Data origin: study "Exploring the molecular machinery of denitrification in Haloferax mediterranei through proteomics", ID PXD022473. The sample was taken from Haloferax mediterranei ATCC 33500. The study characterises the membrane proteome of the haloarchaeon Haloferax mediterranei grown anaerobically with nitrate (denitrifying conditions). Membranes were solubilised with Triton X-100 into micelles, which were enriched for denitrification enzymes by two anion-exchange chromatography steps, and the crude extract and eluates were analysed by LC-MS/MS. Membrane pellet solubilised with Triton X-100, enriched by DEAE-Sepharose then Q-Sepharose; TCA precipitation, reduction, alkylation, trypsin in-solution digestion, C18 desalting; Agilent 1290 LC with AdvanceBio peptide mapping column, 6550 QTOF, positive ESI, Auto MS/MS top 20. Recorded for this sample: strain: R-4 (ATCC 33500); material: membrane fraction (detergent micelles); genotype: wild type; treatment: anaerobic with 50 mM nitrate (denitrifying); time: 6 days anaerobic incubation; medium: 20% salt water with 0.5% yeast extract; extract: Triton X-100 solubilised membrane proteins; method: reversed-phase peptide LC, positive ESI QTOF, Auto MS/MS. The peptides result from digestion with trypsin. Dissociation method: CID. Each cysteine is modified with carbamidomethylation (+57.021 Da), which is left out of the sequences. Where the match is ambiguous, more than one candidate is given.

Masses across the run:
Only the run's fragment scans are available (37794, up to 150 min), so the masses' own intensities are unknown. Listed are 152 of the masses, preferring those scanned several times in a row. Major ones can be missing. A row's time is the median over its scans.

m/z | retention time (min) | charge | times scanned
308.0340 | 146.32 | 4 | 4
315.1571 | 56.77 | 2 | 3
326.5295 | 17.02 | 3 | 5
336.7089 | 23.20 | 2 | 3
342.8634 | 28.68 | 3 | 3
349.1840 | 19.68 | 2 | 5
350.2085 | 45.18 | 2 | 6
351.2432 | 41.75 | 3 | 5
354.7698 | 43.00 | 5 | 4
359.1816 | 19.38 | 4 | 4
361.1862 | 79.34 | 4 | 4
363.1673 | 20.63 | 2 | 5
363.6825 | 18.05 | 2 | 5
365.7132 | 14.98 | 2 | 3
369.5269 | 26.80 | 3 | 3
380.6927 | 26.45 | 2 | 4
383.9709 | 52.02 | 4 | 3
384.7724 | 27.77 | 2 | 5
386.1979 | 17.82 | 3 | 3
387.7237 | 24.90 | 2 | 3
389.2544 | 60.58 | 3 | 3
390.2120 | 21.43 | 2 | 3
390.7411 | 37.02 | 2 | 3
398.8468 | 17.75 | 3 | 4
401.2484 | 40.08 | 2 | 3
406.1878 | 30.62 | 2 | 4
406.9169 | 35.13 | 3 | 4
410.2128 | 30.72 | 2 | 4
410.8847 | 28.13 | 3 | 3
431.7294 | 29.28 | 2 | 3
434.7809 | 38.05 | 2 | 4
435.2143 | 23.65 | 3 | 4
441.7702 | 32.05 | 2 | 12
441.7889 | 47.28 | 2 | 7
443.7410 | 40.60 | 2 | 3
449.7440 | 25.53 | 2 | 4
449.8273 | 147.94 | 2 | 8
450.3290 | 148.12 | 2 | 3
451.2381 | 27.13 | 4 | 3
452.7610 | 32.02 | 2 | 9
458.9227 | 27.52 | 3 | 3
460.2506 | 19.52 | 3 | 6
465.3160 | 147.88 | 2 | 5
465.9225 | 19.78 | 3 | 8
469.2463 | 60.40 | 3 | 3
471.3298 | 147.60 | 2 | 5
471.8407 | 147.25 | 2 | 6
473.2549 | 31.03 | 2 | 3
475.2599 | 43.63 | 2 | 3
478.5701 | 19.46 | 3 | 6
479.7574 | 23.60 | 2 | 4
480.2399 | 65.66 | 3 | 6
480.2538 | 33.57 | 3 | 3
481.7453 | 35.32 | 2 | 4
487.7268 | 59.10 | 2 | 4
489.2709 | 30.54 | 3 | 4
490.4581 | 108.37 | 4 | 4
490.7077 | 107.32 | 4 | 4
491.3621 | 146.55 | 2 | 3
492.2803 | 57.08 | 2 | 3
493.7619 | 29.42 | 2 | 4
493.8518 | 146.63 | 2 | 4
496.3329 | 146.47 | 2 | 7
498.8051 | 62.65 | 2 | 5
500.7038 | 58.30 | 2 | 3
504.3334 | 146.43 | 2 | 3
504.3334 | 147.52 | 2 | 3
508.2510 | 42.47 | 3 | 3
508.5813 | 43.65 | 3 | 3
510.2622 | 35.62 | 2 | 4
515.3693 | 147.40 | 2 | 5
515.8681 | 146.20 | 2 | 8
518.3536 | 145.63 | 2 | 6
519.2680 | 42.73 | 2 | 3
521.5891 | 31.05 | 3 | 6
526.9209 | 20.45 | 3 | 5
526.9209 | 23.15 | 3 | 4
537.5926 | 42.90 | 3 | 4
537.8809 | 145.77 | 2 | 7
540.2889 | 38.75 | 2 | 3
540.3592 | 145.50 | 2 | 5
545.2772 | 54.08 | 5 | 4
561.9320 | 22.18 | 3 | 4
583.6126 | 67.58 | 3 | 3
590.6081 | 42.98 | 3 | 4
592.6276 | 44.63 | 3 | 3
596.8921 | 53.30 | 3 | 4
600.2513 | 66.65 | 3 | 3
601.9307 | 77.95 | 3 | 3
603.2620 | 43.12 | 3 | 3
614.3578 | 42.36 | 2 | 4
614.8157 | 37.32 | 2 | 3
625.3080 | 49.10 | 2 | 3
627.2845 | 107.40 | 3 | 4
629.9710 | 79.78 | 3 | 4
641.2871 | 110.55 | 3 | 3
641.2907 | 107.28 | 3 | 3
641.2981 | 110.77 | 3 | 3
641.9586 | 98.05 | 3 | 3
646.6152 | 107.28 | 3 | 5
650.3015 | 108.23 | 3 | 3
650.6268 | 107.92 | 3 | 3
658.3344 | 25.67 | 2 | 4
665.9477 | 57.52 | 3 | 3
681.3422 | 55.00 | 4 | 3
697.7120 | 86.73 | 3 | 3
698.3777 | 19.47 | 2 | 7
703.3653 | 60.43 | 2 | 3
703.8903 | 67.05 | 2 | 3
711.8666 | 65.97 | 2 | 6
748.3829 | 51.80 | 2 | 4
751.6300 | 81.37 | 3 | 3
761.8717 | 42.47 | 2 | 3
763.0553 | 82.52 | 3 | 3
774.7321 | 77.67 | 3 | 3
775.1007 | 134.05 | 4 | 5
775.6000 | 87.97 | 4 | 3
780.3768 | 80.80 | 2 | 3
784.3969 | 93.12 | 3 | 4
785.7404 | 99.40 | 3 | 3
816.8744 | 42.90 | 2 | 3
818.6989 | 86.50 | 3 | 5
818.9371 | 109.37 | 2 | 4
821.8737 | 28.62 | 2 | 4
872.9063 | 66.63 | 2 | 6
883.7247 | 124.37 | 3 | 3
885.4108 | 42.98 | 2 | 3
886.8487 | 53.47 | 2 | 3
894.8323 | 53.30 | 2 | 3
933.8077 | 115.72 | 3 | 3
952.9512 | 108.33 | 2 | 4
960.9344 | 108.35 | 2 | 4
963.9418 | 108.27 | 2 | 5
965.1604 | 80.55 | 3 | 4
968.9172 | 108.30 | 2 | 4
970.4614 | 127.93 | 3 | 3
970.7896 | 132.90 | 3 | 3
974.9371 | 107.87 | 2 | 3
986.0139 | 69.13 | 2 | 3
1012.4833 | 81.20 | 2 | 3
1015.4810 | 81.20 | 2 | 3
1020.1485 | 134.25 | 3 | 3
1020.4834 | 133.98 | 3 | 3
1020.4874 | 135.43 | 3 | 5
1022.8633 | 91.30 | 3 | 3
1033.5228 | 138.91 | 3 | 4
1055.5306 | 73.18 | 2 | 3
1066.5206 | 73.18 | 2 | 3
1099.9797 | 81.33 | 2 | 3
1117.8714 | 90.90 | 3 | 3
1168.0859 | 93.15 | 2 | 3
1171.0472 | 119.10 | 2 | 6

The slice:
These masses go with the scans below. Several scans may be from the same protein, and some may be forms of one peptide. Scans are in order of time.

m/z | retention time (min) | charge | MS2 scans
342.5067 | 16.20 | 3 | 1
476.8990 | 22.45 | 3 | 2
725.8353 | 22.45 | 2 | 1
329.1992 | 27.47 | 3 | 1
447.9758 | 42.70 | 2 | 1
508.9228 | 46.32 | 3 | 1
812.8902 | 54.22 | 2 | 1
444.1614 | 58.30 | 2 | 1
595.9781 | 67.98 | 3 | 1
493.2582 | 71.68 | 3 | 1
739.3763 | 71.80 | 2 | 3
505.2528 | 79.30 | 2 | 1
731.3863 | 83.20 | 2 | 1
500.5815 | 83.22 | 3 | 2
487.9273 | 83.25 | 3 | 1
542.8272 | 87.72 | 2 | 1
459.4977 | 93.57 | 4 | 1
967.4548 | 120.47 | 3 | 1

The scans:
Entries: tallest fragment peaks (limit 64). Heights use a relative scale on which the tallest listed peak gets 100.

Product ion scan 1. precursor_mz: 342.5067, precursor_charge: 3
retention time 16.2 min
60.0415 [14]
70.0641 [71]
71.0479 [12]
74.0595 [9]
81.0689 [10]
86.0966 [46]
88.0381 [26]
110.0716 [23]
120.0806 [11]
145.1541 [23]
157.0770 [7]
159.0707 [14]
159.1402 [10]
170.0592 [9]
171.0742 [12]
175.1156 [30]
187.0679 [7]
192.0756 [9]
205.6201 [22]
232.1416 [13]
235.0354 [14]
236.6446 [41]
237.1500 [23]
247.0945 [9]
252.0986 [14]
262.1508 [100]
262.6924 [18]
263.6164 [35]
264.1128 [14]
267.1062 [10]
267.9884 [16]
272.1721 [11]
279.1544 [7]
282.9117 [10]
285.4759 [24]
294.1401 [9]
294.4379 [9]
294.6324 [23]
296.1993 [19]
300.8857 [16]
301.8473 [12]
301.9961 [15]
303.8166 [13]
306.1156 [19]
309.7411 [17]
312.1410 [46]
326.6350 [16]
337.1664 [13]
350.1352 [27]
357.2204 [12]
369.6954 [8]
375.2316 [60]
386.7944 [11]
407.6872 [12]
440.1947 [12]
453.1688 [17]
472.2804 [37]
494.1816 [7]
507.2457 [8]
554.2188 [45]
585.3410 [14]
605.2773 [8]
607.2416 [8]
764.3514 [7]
Putative peptide: DAHETPLSR - 0.99
Matched peaks: 70.0641 = P immonium | 74.0595 = T immonium | 86.0966 = L/I immonium | 88.0381 = a1 | 110.0716 = H immonium | 175.1156 = y1 | 187.0679 = b2 | 236.6446 = y4^2+ | 262.1508 = y2 | 267.1062 = internal HE | 306.1156 = b3-H2O | 357.2204 = y3-H2O | 375.2316 = y3 | 453.1688 = b4 | 472.2804 = y4 | 554.2188 = b5 | 764.3514 = b7

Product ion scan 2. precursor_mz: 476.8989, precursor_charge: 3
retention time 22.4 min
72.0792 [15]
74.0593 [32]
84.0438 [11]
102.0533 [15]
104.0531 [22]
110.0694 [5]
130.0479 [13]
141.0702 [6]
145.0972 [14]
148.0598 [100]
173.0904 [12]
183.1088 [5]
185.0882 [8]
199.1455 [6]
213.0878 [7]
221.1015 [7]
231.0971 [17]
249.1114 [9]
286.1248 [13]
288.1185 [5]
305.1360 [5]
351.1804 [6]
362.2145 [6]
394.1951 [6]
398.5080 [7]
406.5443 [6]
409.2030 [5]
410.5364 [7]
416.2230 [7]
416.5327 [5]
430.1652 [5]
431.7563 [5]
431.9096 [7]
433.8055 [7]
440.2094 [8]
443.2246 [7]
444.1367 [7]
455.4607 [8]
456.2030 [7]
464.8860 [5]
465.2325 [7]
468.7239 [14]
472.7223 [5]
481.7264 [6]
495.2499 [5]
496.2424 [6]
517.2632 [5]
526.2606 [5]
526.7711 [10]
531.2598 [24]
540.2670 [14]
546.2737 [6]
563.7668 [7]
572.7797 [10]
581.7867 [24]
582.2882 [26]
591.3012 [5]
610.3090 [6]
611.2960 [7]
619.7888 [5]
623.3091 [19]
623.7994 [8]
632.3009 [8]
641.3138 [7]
Putative peptide: ATMVHTHTTVTTE - 0.99
Matched peaks: 72.0792 = V immonium | 74.0593 = T immonium | 84.0438 = E-H2O immonium | 104.0531 = M immonium | 110.0694 = H immonium | 130.0479 = y1-H2O | 145.0972 = a2 | 148.0598 = y1 | 173.0904 = b2 | 231.0971 = y2-H2O | 249.1114 = y2 | 286.1248 = b3-H2O | 440.2094 = b8^2+ | 481.7264 = b9-H2O^2+ | 531.2598 = b10-H2O^2+ | 540.2670 = b5 | 581.7867 = b11-H2O^2+ | 582.2882 = b11-H2O^2+ iso1 | 619.7888 = y11-H2O^2+ | 623.3091 = b6-H2O | 632.3009 = b12-H2O^2+ | 641.3138 = b6

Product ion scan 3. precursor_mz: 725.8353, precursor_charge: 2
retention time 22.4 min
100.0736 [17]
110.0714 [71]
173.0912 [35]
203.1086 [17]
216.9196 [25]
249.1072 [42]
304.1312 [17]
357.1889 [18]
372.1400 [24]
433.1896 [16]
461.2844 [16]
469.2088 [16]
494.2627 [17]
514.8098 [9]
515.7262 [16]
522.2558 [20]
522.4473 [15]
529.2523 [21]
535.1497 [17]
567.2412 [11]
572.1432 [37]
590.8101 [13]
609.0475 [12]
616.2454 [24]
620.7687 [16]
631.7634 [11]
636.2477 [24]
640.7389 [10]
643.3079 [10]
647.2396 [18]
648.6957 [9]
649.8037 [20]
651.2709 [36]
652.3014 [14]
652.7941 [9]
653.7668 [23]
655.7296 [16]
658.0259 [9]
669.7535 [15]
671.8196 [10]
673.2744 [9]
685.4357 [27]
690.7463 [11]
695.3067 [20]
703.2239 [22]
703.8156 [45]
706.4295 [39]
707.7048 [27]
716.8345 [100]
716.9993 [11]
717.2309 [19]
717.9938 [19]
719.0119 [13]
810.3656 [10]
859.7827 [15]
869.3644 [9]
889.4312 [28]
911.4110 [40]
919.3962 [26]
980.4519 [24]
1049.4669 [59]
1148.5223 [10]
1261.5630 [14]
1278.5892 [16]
Putative peptide: no confident match

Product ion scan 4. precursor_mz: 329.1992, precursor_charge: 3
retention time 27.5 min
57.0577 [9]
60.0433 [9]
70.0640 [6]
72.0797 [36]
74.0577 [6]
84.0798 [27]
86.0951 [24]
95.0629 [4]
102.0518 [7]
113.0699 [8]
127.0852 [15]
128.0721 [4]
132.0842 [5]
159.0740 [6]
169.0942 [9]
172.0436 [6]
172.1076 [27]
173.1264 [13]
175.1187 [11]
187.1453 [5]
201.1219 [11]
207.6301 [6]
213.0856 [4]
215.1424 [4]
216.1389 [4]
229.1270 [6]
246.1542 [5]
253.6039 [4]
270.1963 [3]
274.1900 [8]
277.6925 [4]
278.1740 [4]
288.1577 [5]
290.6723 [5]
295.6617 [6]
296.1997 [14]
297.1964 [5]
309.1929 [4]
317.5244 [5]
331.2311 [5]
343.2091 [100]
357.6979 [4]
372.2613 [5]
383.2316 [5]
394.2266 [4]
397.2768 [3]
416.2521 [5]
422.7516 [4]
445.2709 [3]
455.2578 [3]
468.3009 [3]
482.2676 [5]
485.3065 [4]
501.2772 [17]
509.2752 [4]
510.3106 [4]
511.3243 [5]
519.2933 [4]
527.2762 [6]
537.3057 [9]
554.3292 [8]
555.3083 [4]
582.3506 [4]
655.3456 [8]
Putative peptide: none found

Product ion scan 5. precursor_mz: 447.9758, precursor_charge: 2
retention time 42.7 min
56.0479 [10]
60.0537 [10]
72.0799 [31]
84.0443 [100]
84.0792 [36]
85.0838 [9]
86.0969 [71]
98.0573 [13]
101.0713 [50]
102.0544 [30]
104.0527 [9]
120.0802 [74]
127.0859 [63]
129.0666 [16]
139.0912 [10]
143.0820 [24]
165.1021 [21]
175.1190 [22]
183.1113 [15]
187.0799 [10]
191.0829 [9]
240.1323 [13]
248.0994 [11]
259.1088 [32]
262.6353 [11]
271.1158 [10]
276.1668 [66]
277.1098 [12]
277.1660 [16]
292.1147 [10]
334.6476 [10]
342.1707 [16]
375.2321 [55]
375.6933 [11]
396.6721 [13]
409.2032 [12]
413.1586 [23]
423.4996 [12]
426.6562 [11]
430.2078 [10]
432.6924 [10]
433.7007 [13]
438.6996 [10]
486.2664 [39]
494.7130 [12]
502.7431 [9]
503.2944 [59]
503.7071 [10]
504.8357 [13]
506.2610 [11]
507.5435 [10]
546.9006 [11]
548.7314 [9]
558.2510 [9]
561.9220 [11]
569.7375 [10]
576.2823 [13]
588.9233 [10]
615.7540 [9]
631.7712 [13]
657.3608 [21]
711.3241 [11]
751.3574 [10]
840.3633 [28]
Putative peptide: unknown

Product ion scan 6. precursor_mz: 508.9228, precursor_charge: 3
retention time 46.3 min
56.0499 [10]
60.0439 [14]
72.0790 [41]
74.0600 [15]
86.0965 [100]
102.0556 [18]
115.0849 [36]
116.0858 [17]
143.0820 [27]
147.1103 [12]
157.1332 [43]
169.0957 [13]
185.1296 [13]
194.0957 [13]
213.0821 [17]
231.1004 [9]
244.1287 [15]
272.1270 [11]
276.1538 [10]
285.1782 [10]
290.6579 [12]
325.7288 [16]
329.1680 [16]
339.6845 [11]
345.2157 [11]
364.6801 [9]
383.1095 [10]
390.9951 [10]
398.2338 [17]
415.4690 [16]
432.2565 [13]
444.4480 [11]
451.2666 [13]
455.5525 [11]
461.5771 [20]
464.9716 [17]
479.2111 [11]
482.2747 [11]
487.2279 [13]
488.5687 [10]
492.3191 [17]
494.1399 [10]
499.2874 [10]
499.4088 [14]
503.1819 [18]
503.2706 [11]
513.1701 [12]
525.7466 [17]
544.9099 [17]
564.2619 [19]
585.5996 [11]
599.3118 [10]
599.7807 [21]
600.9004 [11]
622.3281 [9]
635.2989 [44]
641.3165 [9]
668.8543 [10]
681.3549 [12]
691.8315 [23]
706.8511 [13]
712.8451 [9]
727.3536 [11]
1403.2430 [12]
Putative peptide: AALAALEDEEHVEK - 0.99
Matched peaks: 72.0790 = V immonium | 74.0600 = y1^2+ | 86.0965 = L/I immonium | 102.0556 = E immonium | 115.0849 = a2 | 143.0820 = b2 | 147.1103 = y1 | 276.1538 = y2 | 398.2338 = b5 | 564.2619 = y9^2+ | 599.7807 = y10^2+ | 635.2989 = y11^2+ | 641.3165 = y5 | 691.8315 = y12^2+ | 727.3536 = y13^2+

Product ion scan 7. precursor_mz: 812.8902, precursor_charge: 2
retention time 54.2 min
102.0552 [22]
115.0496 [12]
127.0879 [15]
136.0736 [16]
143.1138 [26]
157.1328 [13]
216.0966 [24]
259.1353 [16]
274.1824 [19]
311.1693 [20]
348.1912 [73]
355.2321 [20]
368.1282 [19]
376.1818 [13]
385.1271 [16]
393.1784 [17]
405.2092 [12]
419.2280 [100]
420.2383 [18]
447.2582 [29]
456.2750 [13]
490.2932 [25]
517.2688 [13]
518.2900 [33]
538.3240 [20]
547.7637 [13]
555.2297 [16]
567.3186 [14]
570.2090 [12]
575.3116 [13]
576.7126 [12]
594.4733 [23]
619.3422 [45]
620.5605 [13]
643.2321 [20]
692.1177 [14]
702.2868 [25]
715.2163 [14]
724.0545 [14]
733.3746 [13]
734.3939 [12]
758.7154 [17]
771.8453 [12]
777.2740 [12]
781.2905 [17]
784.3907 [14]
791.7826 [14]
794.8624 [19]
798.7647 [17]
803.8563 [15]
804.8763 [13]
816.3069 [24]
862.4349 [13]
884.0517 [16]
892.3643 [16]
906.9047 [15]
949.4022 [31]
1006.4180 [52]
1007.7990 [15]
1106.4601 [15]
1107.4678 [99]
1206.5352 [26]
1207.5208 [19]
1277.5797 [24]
Putative peptide: ALYAVTGGEMDGDAVR - 0.99
Matched peaks: 102.0552 = E immonium | 115.0496 = internal GG | 136.0736 = Y immonium | 157.1328 = a2 | 216.0966 = internal TGG | 274.1824 = y2 | 348.1912 = b3 | 419.2280 = b4 | 447.2582 = internal LYAV | 517.2688 = y5 | 518.2900 = b5 | 619.3422 = b6 | 733.3746 = b8 | 862.4349 = b9 | 892.3643 = y8 | 949.4022 = y9 | 1006.4180 = y10 | 1107.4678 = y11 | 1206.5352 = y12 | 1277.5797 = y13

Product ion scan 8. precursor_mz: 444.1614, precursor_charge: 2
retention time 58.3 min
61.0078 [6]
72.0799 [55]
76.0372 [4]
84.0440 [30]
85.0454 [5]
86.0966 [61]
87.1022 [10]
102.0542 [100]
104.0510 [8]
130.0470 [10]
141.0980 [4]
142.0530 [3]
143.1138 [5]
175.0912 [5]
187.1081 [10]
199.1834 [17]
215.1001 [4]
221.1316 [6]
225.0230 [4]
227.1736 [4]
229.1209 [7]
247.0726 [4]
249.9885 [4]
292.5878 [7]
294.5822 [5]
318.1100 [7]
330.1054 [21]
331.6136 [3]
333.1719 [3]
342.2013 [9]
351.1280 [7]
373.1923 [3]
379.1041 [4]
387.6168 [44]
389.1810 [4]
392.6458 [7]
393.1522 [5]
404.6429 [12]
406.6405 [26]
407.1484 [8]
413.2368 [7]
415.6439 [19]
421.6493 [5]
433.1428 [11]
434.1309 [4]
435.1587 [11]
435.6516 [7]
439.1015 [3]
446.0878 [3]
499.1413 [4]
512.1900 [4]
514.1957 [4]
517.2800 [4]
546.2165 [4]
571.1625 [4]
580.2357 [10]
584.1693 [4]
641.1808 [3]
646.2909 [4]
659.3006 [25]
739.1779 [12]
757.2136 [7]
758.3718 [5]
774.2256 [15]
Putative peptide: unidentified

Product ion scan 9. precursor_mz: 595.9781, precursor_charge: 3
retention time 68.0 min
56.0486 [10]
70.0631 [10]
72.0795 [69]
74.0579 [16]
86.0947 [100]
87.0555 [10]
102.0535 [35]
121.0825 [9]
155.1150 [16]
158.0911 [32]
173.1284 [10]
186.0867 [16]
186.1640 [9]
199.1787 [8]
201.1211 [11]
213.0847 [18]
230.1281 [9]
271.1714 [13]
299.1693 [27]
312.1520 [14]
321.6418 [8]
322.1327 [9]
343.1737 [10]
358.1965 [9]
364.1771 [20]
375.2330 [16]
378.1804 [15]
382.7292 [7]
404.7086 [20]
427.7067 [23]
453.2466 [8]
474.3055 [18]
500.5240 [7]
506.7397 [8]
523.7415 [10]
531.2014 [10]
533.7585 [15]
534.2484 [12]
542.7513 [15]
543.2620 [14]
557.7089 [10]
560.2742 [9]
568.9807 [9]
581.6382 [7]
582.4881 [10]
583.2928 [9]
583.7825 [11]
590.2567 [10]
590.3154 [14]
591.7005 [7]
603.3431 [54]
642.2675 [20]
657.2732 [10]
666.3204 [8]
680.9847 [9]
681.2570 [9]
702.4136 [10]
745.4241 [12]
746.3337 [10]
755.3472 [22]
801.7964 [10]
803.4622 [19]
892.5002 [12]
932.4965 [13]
Putative peptide: (carb)-HKAM(ox)DLVETVEVTVR - 0.45 / HK(carb)AM(ox)DLVETVEVTVR - 0.35 / something unlisted - 0.20
Matched peaks (best match): 72.0795 = V immonium | 86.0947 = L/I immonium | 102.0535 = E immonium | 158.0911 = y1-NH3 | 173.1284 = internal TV-CO | 201.1211 = internal TV | 321.6418 = b5^2+ | 375.2330 = y3 | 378.1804 = b6^2+ | 427.7067 = b7^2+ | 474.3055 = y4 | 533.7585 = b9-H2O^2+ | 534.2484 = b9-NH3^2+ | 542.7513 = b9^2+ | 583.2928 = b10-H2O^2+ | 583.7825 = b10-NH3^2+ | 603.3431 = y5 | 642.2675 = b5 | 702.4136 = y6 | 755.3472 = b6 | 803.4622 = y7 | 932.4965 = y8

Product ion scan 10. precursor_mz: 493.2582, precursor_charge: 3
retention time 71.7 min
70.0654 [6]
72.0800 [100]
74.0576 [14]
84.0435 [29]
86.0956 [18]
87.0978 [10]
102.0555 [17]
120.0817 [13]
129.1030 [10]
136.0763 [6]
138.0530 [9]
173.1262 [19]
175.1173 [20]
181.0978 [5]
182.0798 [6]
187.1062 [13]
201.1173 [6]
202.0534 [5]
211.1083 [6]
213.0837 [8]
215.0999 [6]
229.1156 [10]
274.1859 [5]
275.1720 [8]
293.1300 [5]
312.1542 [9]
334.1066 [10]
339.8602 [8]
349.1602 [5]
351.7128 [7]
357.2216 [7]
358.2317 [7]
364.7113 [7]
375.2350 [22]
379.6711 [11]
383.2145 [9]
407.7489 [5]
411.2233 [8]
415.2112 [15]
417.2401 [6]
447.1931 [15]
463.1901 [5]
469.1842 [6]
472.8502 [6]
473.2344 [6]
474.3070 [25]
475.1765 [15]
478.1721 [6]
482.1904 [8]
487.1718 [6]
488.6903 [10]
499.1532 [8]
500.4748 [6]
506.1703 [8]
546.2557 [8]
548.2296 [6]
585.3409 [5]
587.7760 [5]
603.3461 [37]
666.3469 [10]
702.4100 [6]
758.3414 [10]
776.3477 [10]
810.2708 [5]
Putative peptide: AM(ox)DLVETVEVTVR - 0.99
Matched peaks: 72.0800 = V immonium | 84.0435 = E-H2O immonium | 86.0956 = L/I immonium | 102.0555 = E immonium | 175.1173 = y1 | 274.1859 = y2 | 334.1066 = b3 | 351.7128 = y6^2+ | 357.2216 = y3-H2O | 375.2350 = y3 | 447.1931 = b4 | 474.3070 = y4 | 546.2557 = b5 | 585.3409 = y5-H2O | 603.3461 = y5 | 702.4100 = y6 | 758.3414 = b7-H2O | 776.3477 = b7

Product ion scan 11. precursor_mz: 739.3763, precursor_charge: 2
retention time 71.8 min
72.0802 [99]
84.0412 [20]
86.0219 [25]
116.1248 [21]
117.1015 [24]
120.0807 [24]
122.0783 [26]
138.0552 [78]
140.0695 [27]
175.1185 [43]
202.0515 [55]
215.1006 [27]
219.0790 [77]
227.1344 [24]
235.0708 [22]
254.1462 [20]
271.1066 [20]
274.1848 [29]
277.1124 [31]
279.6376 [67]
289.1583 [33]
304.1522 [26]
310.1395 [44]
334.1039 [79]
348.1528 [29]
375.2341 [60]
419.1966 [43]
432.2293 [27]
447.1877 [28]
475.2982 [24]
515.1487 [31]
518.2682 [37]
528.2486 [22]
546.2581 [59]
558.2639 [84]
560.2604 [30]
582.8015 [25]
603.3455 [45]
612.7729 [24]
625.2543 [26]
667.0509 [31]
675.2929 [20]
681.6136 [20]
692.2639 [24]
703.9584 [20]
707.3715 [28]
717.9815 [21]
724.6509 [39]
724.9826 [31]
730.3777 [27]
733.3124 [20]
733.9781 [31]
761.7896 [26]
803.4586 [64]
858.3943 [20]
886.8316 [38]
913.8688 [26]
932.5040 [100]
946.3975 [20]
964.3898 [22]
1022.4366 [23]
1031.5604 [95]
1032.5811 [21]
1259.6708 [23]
The same neutral mass as scan 10, in a different charge state and at about the same time. Shared peaks include scan 10's b3, b4, b5, y1, y2, y3 and y5.
Putative peptide: AM(ox)DLVETVEVTVR - 0.90
Matched peaks: 72.0802 = V immonium | 175.1185 = y1 | 219.0790 = b2 | 274.1848 = y2 | 334.1039 = b3 | 375.2341 = y3 | 419.1966 = a4 | 447.1877 = b4 | 528.2486 = b5-H2O | 546.2581 = b5 | 603.3455 = y5 | 675.2929 = b6 | 730.3777 = prec-H2O^2+ | 803.4586 = y7 | 932.5040 = y8 | 1031.5604 = y9 | 1259.6708 = y11

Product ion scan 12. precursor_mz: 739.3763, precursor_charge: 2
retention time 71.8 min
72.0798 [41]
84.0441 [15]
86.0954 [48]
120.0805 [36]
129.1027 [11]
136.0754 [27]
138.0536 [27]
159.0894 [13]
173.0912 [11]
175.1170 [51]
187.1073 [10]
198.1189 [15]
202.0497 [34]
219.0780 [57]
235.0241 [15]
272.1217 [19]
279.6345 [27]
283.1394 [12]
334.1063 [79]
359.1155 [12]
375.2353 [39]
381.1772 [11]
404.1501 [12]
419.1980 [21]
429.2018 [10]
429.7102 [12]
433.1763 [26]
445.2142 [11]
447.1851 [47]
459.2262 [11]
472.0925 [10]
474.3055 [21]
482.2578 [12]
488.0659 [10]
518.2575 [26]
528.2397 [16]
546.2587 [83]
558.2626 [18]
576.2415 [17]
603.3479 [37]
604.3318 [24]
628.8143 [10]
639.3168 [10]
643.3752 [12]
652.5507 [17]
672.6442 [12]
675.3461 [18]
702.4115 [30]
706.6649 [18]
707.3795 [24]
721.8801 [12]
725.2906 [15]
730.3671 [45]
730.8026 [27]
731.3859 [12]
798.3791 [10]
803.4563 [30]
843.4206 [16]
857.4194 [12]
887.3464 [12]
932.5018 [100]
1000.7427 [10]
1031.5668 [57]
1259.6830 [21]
Same precursor as scan 11 and at about the same time. Recurring here: scan 11's b5, y1, y3, y5, y7, y8, y9 and y11.
Putative peptide: AM(ox)DLVETVEVTVR - 0.90
Matched peaks: 72.0798 = V immonium | 84.0441 = E-H2O immonium | 86.0954 = L/I immonium | 175.1170 = y1 | 219.0780 = b2 | 334.1063 = b3 | 375.2353 = y3 | 419.1980 = a4 | 447.1851 = b4 | 474.3055 = y4 | 482.2578 = b5-CH4SO | 528.2397 = b5-H2O | 546.2587 = b5 | 603.3479 = y5 | 702.4115 = y6 | 707.3795 = prec-CH4SO^2+ | 730.3671 = prec-H2O^2+ | 803.4563 = y7 | 857.4194 = b8-H2O | 932.5018 = y8 | 1031.5668 = y9 | 1259.6830 = y11

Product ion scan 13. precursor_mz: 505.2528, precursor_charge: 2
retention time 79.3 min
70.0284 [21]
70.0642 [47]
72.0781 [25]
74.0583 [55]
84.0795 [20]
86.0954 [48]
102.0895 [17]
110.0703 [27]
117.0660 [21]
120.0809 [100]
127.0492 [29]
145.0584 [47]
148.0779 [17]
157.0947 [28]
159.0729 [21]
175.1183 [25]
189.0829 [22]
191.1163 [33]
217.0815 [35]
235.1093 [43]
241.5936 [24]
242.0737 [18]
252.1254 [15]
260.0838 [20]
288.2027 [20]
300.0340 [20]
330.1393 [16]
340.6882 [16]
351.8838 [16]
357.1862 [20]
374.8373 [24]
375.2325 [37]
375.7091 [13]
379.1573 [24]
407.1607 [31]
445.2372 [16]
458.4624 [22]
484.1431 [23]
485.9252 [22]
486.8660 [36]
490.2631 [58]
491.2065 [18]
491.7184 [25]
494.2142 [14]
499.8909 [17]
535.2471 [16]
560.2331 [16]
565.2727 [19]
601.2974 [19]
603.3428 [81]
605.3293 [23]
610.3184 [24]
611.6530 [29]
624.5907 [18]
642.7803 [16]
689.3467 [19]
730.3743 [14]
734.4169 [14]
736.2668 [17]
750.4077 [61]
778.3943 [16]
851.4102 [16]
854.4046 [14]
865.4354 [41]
Putative peptide: (carb)-TDFLDSLR - 0.90
Matched peaks: 74.0583 = T immonium | 86.0954 = L/I immonium | 117.0660 = a1 | 120.0809 = F immonium | 145.0584 = b1 | 175.1183 = y1 | 242.0737 = b2-H2O | 260.0838 = b2 | 288.2027 = y2 | 375.2325 = y3 | 375.7091 = y6^2+ | 379.1573 = a3 | 407.1607 = b3 | 490.2631 = y4 | 603.3428 = y5 | 750.4077 = y6 | 865.4354 = y7

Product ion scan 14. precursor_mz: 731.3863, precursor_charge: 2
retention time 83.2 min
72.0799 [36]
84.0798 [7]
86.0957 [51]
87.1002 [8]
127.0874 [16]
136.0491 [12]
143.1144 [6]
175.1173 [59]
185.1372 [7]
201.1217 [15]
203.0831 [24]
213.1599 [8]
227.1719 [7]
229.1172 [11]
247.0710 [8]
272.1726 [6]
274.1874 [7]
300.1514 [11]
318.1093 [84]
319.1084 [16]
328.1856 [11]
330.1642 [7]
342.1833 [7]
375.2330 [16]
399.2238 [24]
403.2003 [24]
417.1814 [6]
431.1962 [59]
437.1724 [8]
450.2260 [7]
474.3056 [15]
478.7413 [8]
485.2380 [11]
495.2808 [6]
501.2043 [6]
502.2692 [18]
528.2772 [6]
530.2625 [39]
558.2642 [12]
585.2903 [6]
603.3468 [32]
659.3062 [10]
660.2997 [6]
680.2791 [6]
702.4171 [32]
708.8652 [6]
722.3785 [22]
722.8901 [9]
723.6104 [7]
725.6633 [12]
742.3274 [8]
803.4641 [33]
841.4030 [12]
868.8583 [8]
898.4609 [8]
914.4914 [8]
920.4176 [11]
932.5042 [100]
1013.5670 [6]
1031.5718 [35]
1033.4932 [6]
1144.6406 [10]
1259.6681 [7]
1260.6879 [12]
Against scan 11, the neutral mass is about 15.98 Da lighter. Recurring here: scan 11's y1, y2, y3, y5, y7, y8, y9 and y11. Moved by the same mass: that scan's b4 to 431.1962, b6 to 659.3062.
Putative peptide: AMDLVETVEVTVR - 0.99
Matched peaks: 72.0799 = V immonium | 86.0957 = L/I immonium | 87.1002 = L/I immonium iso1 | 175.1173 = y1 | 201.1217 = internal TV | 203.0831 = b2 | 213.1599 = internal LV | 229.1172 = internal DL | 274.1874 = y2 | 318.1093 = b3 | 328.1856 = internal DLV | 330.1642 = internal VET | 375.2330 = y3 | 403.2003 = a4 | 431.1962 = b4 | 474.3056 = y4 | 502.2692 = a5 | 530.2625 = b5 | 603.3468 = y5 | 659.3062 = b6 | 702.4171 = y6 | 722.3785 = prec-H2O^2+ | 803.4641 = y7 | 841.4030 = b8-H2O | 914.4914 = y8-H2O | 932.5042 = y8 | 1013.5670 = y9-H2O | 1031.5718 = y9 | 1144.6406 = y10 | 1259.6681 = y11

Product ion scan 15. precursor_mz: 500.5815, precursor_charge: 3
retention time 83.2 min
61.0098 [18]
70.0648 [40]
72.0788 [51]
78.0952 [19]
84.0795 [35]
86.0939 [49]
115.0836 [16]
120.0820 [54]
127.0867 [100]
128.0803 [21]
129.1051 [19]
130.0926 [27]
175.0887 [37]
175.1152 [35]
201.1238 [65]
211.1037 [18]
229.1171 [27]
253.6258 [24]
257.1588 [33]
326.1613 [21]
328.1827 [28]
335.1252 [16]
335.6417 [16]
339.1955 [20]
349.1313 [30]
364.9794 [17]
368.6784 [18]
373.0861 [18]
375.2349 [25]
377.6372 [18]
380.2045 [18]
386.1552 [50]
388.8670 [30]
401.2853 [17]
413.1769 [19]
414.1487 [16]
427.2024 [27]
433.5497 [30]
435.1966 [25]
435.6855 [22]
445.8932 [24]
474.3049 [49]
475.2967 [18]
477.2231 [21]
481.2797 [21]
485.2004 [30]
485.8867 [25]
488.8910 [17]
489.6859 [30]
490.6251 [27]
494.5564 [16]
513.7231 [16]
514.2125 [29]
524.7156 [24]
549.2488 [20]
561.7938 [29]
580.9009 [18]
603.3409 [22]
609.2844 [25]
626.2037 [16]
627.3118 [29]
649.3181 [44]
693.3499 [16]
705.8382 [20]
Putative peptide: AMDLVETVEVTVR and a calcium ion in place of two protons (+37.947 Da), position not fixed by the fragments - 0.25 / something unlisted - 0.75
Matched peaks: 72.0788 = V immonium | 86.0939 = L/I immonium | 175.0887 = a2 | 257.1588 = y2-NH3 | 375.2349 = y3 | 474.3049 = y4 | 477.2231 = y8-NH3^2+ | 603.3409 = y5 | 649.3181 = y11^2+ | 705.8382 = y12-H2O^2+

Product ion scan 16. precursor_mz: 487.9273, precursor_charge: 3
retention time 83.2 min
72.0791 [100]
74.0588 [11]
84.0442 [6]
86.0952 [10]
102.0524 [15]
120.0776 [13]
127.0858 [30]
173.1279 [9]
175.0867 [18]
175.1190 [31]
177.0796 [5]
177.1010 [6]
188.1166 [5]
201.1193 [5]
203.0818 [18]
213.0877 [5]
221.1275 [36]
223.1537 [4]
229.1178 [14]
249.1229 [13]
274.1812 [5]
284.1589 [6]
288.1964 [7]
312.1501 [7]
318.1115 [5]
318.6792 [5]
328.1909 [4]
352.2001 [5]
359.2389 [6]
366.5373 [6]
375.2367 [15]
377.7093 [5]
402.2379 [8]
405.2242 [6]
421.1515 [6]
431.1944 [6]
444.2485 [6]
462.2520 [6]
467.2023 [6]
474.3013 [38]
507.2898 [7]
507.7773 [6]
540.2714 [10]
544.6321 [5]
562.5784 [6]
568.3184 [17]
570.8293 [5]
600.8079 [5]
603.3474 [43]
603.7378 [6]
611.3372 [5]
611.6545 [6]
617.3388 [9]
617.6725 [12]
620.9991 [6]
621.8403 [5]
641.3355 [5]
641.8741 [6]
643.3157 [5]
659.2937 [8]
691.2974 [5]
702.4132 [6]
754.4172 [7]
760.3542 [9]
Same neutral mass as scan 14, in a different charge state and at about the same time. The peaks in common include scan 14's b2, b3, b4, y1, y3, y4, y5 and y6.
Putative peptide: AMDLVETVEVTVR - 0.99
Matched peaks: 72.0791 = V immonium | 74.0588 = T immonium | 84.0442 = E-H2O immonium | 86.0952 = L/I immonium | 175.0867 = a2 | 175.1190 = y1 | 203.0818 = b2 | 229.1178 = internal DL | 318.1115 = b3 | 375.2367 = y3 | 402.2379 = y7^2+ | 431.1944 = b4 | 474.3013 = y4 | 507.2898 = y9-H2O^2+ | 507.7773 = y9-NH3^2+ | 603.3474 = y5 | 621.8403 = y11-NH3^2+ | 702.4132 = y6 | 760.3542 = b7

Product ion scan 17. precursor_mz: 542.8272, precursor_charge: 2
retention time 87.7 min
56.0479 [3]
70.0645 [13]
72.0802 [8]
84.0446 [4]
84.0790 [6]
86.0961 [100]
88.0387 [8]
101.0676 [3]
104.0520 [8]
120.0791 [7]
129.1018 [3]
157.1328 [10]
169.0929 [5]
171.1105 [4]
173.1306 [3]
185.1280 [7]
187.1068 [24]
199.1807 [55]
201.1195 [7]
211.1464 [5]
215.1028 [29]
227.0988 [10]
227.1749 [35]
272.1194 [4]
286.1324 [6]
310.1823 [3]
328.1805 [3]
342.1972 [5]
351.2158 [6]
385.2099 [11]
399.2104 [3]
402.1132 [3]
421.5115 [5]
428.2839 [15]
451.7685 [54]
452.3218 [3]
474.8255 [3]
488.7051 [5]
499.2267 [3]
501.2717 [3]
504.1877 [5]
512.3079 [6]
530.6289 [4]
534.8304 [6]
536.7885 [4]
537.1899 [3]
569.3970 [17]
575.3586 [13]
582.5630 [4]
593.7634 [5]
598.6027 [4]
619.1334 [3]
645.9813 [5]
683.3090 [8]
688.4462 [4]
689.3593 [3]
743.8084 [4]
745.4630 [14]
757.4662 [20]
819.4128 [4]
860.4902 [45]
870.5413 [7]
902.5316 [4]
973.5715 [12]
Putative peptide: DVLGMPLVLK - 0.90
Matched peaks: 70.0645 = P immonium | 72.0802 = V immonium | 86.0961 = L/I immonium | 88.0387 = a1 | 104.0520 = M immonium | 129.1018 = y1-H2O | 187.1068 = a2 | 215.1028 = b2 | 310.1823 = b3-H2O | 328.1805 = b3 | 385.2099 = b4 | 569.3970 = y5 | 757.4662 = y7 | 870.5413 = y8

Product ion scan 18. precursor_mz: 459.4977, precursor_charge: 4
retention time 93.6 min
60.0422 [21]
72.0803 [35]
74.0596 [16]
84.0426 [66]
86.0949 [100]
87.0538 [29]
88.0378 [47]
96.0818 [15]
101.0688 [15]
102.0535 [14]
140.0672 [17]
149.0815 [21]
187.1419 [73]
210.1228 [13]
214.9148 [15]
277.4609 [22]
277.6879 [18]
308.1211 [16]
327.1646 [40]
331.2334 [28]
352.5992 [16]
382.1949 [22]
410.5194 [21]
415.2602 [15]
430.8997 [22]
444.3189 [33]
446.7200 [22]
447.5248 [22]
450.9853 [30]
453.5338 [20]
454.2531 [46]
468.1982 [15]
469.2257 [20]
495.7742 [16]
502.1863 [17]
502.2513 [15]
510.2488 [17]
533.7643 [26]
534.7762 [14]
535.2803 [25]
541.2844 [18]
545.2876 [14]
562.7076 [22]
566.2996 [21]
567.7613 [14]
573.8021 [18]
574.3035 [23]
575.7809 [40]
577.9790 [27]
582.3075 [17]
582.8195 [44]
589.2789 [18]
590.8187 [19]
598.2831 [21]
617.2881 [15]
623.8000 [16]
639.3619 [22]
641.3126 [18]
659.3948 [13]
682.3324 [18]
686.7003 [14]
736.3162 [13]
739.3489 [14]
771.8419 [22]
Putative peptide: unknown

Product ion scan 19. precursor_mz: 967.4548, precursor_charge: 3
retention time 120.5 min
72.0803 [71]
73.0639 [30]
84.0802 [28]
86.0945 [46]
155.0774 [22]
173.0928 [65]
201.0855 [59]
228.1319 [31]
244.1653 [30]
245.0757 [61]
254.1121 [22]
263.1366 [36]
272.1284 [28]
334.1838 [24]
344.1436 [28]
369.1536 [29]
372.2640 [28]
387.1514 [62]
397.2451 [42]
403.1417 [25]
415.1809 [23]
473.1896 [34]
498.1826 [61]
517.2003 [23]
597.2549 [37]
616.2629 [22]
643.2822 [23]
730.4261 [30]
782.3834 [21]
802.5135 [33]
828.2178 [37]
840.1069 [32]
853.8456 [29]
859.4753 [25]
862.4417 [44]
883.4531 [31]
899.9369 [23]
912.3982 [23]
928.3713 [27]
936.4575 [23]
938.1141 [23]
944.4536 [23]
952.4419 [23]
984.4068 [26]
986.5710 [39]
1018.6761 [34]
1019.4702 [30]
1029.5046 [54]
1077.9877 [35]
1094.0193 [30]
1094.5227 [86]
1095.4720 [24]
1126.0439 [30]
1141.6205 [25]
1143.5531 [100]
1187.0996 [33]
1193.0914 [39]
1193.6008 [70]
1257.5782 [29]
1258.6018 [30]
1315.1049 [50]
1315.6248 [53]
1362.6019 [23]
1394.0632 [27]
Putative peptide: EAADEVVETAYEEYVETLEGMGIKPK - 0.90
Matched peaks: 72.0803 = V immonium | 84.0802 = K-NH3 immonium | 86.0945 = L/I immonium | 173.0928 = a2 | 201.0855 = b2 | 244.1653 = y2 | 254.1121 = b3-H2O | 272.1284 = b3 | 344.1436 = internal DEV | 372.2640 = y3 | 387.1514 = b4 | 415.1809 = internal ADEV | 498.1826 = b5-H2O | 597.2549 = b6-H2O | 730.4261 = y7 | 859.4753 = y8 | 1029.5046 = y18^2+ | 1094.0193 = y19^2+ | 1143.5531 = y20^2+ | 1193.0914 = y21^2+ | 1193.6008 = y21^2+ iso1

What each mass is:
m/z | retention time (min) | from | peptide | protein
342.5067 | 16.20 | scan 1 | DAHETPLSR | Transcription antitermination protein (I3R0K9)
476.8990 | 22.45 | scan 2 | ATMVHTHTTVTTE | DUF4399 domain-containing protein (I3R4P2)
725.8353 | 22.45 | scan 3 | unknown | -
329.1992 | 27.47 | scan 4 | unknown | -
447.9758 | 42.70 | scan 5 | unknown | -
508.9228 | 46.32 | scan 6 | AALAALEDEEHVEK | hisC
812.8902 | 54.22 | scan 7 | ALYAVTGGEMDGDAVR | Transcription antitermination protein (I3R0K9)
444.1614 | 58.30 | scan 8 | unknown | -
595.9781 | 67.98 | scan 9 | (carb)-HKAM(ox)DLVETVEVTVR (only a guess) | DUF4399 domain-containing protein (I3R4P2), if the peptide is right
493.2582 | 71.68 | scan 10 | AM(ox)DLVETVEVTVR | DUF4399 domain-containing protein (I3R4P2)
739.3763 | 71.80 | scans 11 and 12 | AM(ox)DLVETVEVTVR | DUF4399 domain-containing protein (I3R4P2)
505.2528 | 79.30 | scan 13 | (carb)-TDFLDSLR | Transcription antitermination protein (I3R0K9)
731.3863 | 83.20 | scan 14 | AMDLVETVEVTVR | DUF4399 domain-containing protein (I3R4P2)
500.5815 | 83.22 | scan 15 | AMDLVETVEVTVR with a calcium ion in place of two protons (+37.947 Da); the site is not settled (only a guess) | DUF4399 domain-containing protein (I3R4P2), if the peptide is right
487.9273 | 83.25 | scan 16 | AMDLVETVEVTVR | DUF4399 domain-containing protein (I3R4P2)
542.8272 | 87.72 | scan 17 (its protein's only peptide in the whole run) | DVLGMPLVLK | glo2 (rests on one peptide)
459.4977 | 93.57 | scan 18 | unknown | -
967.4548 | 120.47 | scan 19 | EAADEVVETAYEEYVETLEGMGIKPK | Transcription antitermination protein (I3R0K9)

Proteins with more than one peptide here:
- Scans 1, 7, 13 and 19: 4 peptides of Transcription antitermination protein (HFX_0025, I3R0K9). These scans cover residues 2-18, 24-39 and 171-196 of its 199 residues.
- Scans 2, 10, 11, 12, 14 and 16: 2 peptides of DUF4399 domain-containing protein (HFX_1494, I3R4P2). These scans cover residues 165-177 and 279-291 of its 291 residues. Scans 9 and 15 may belong here too.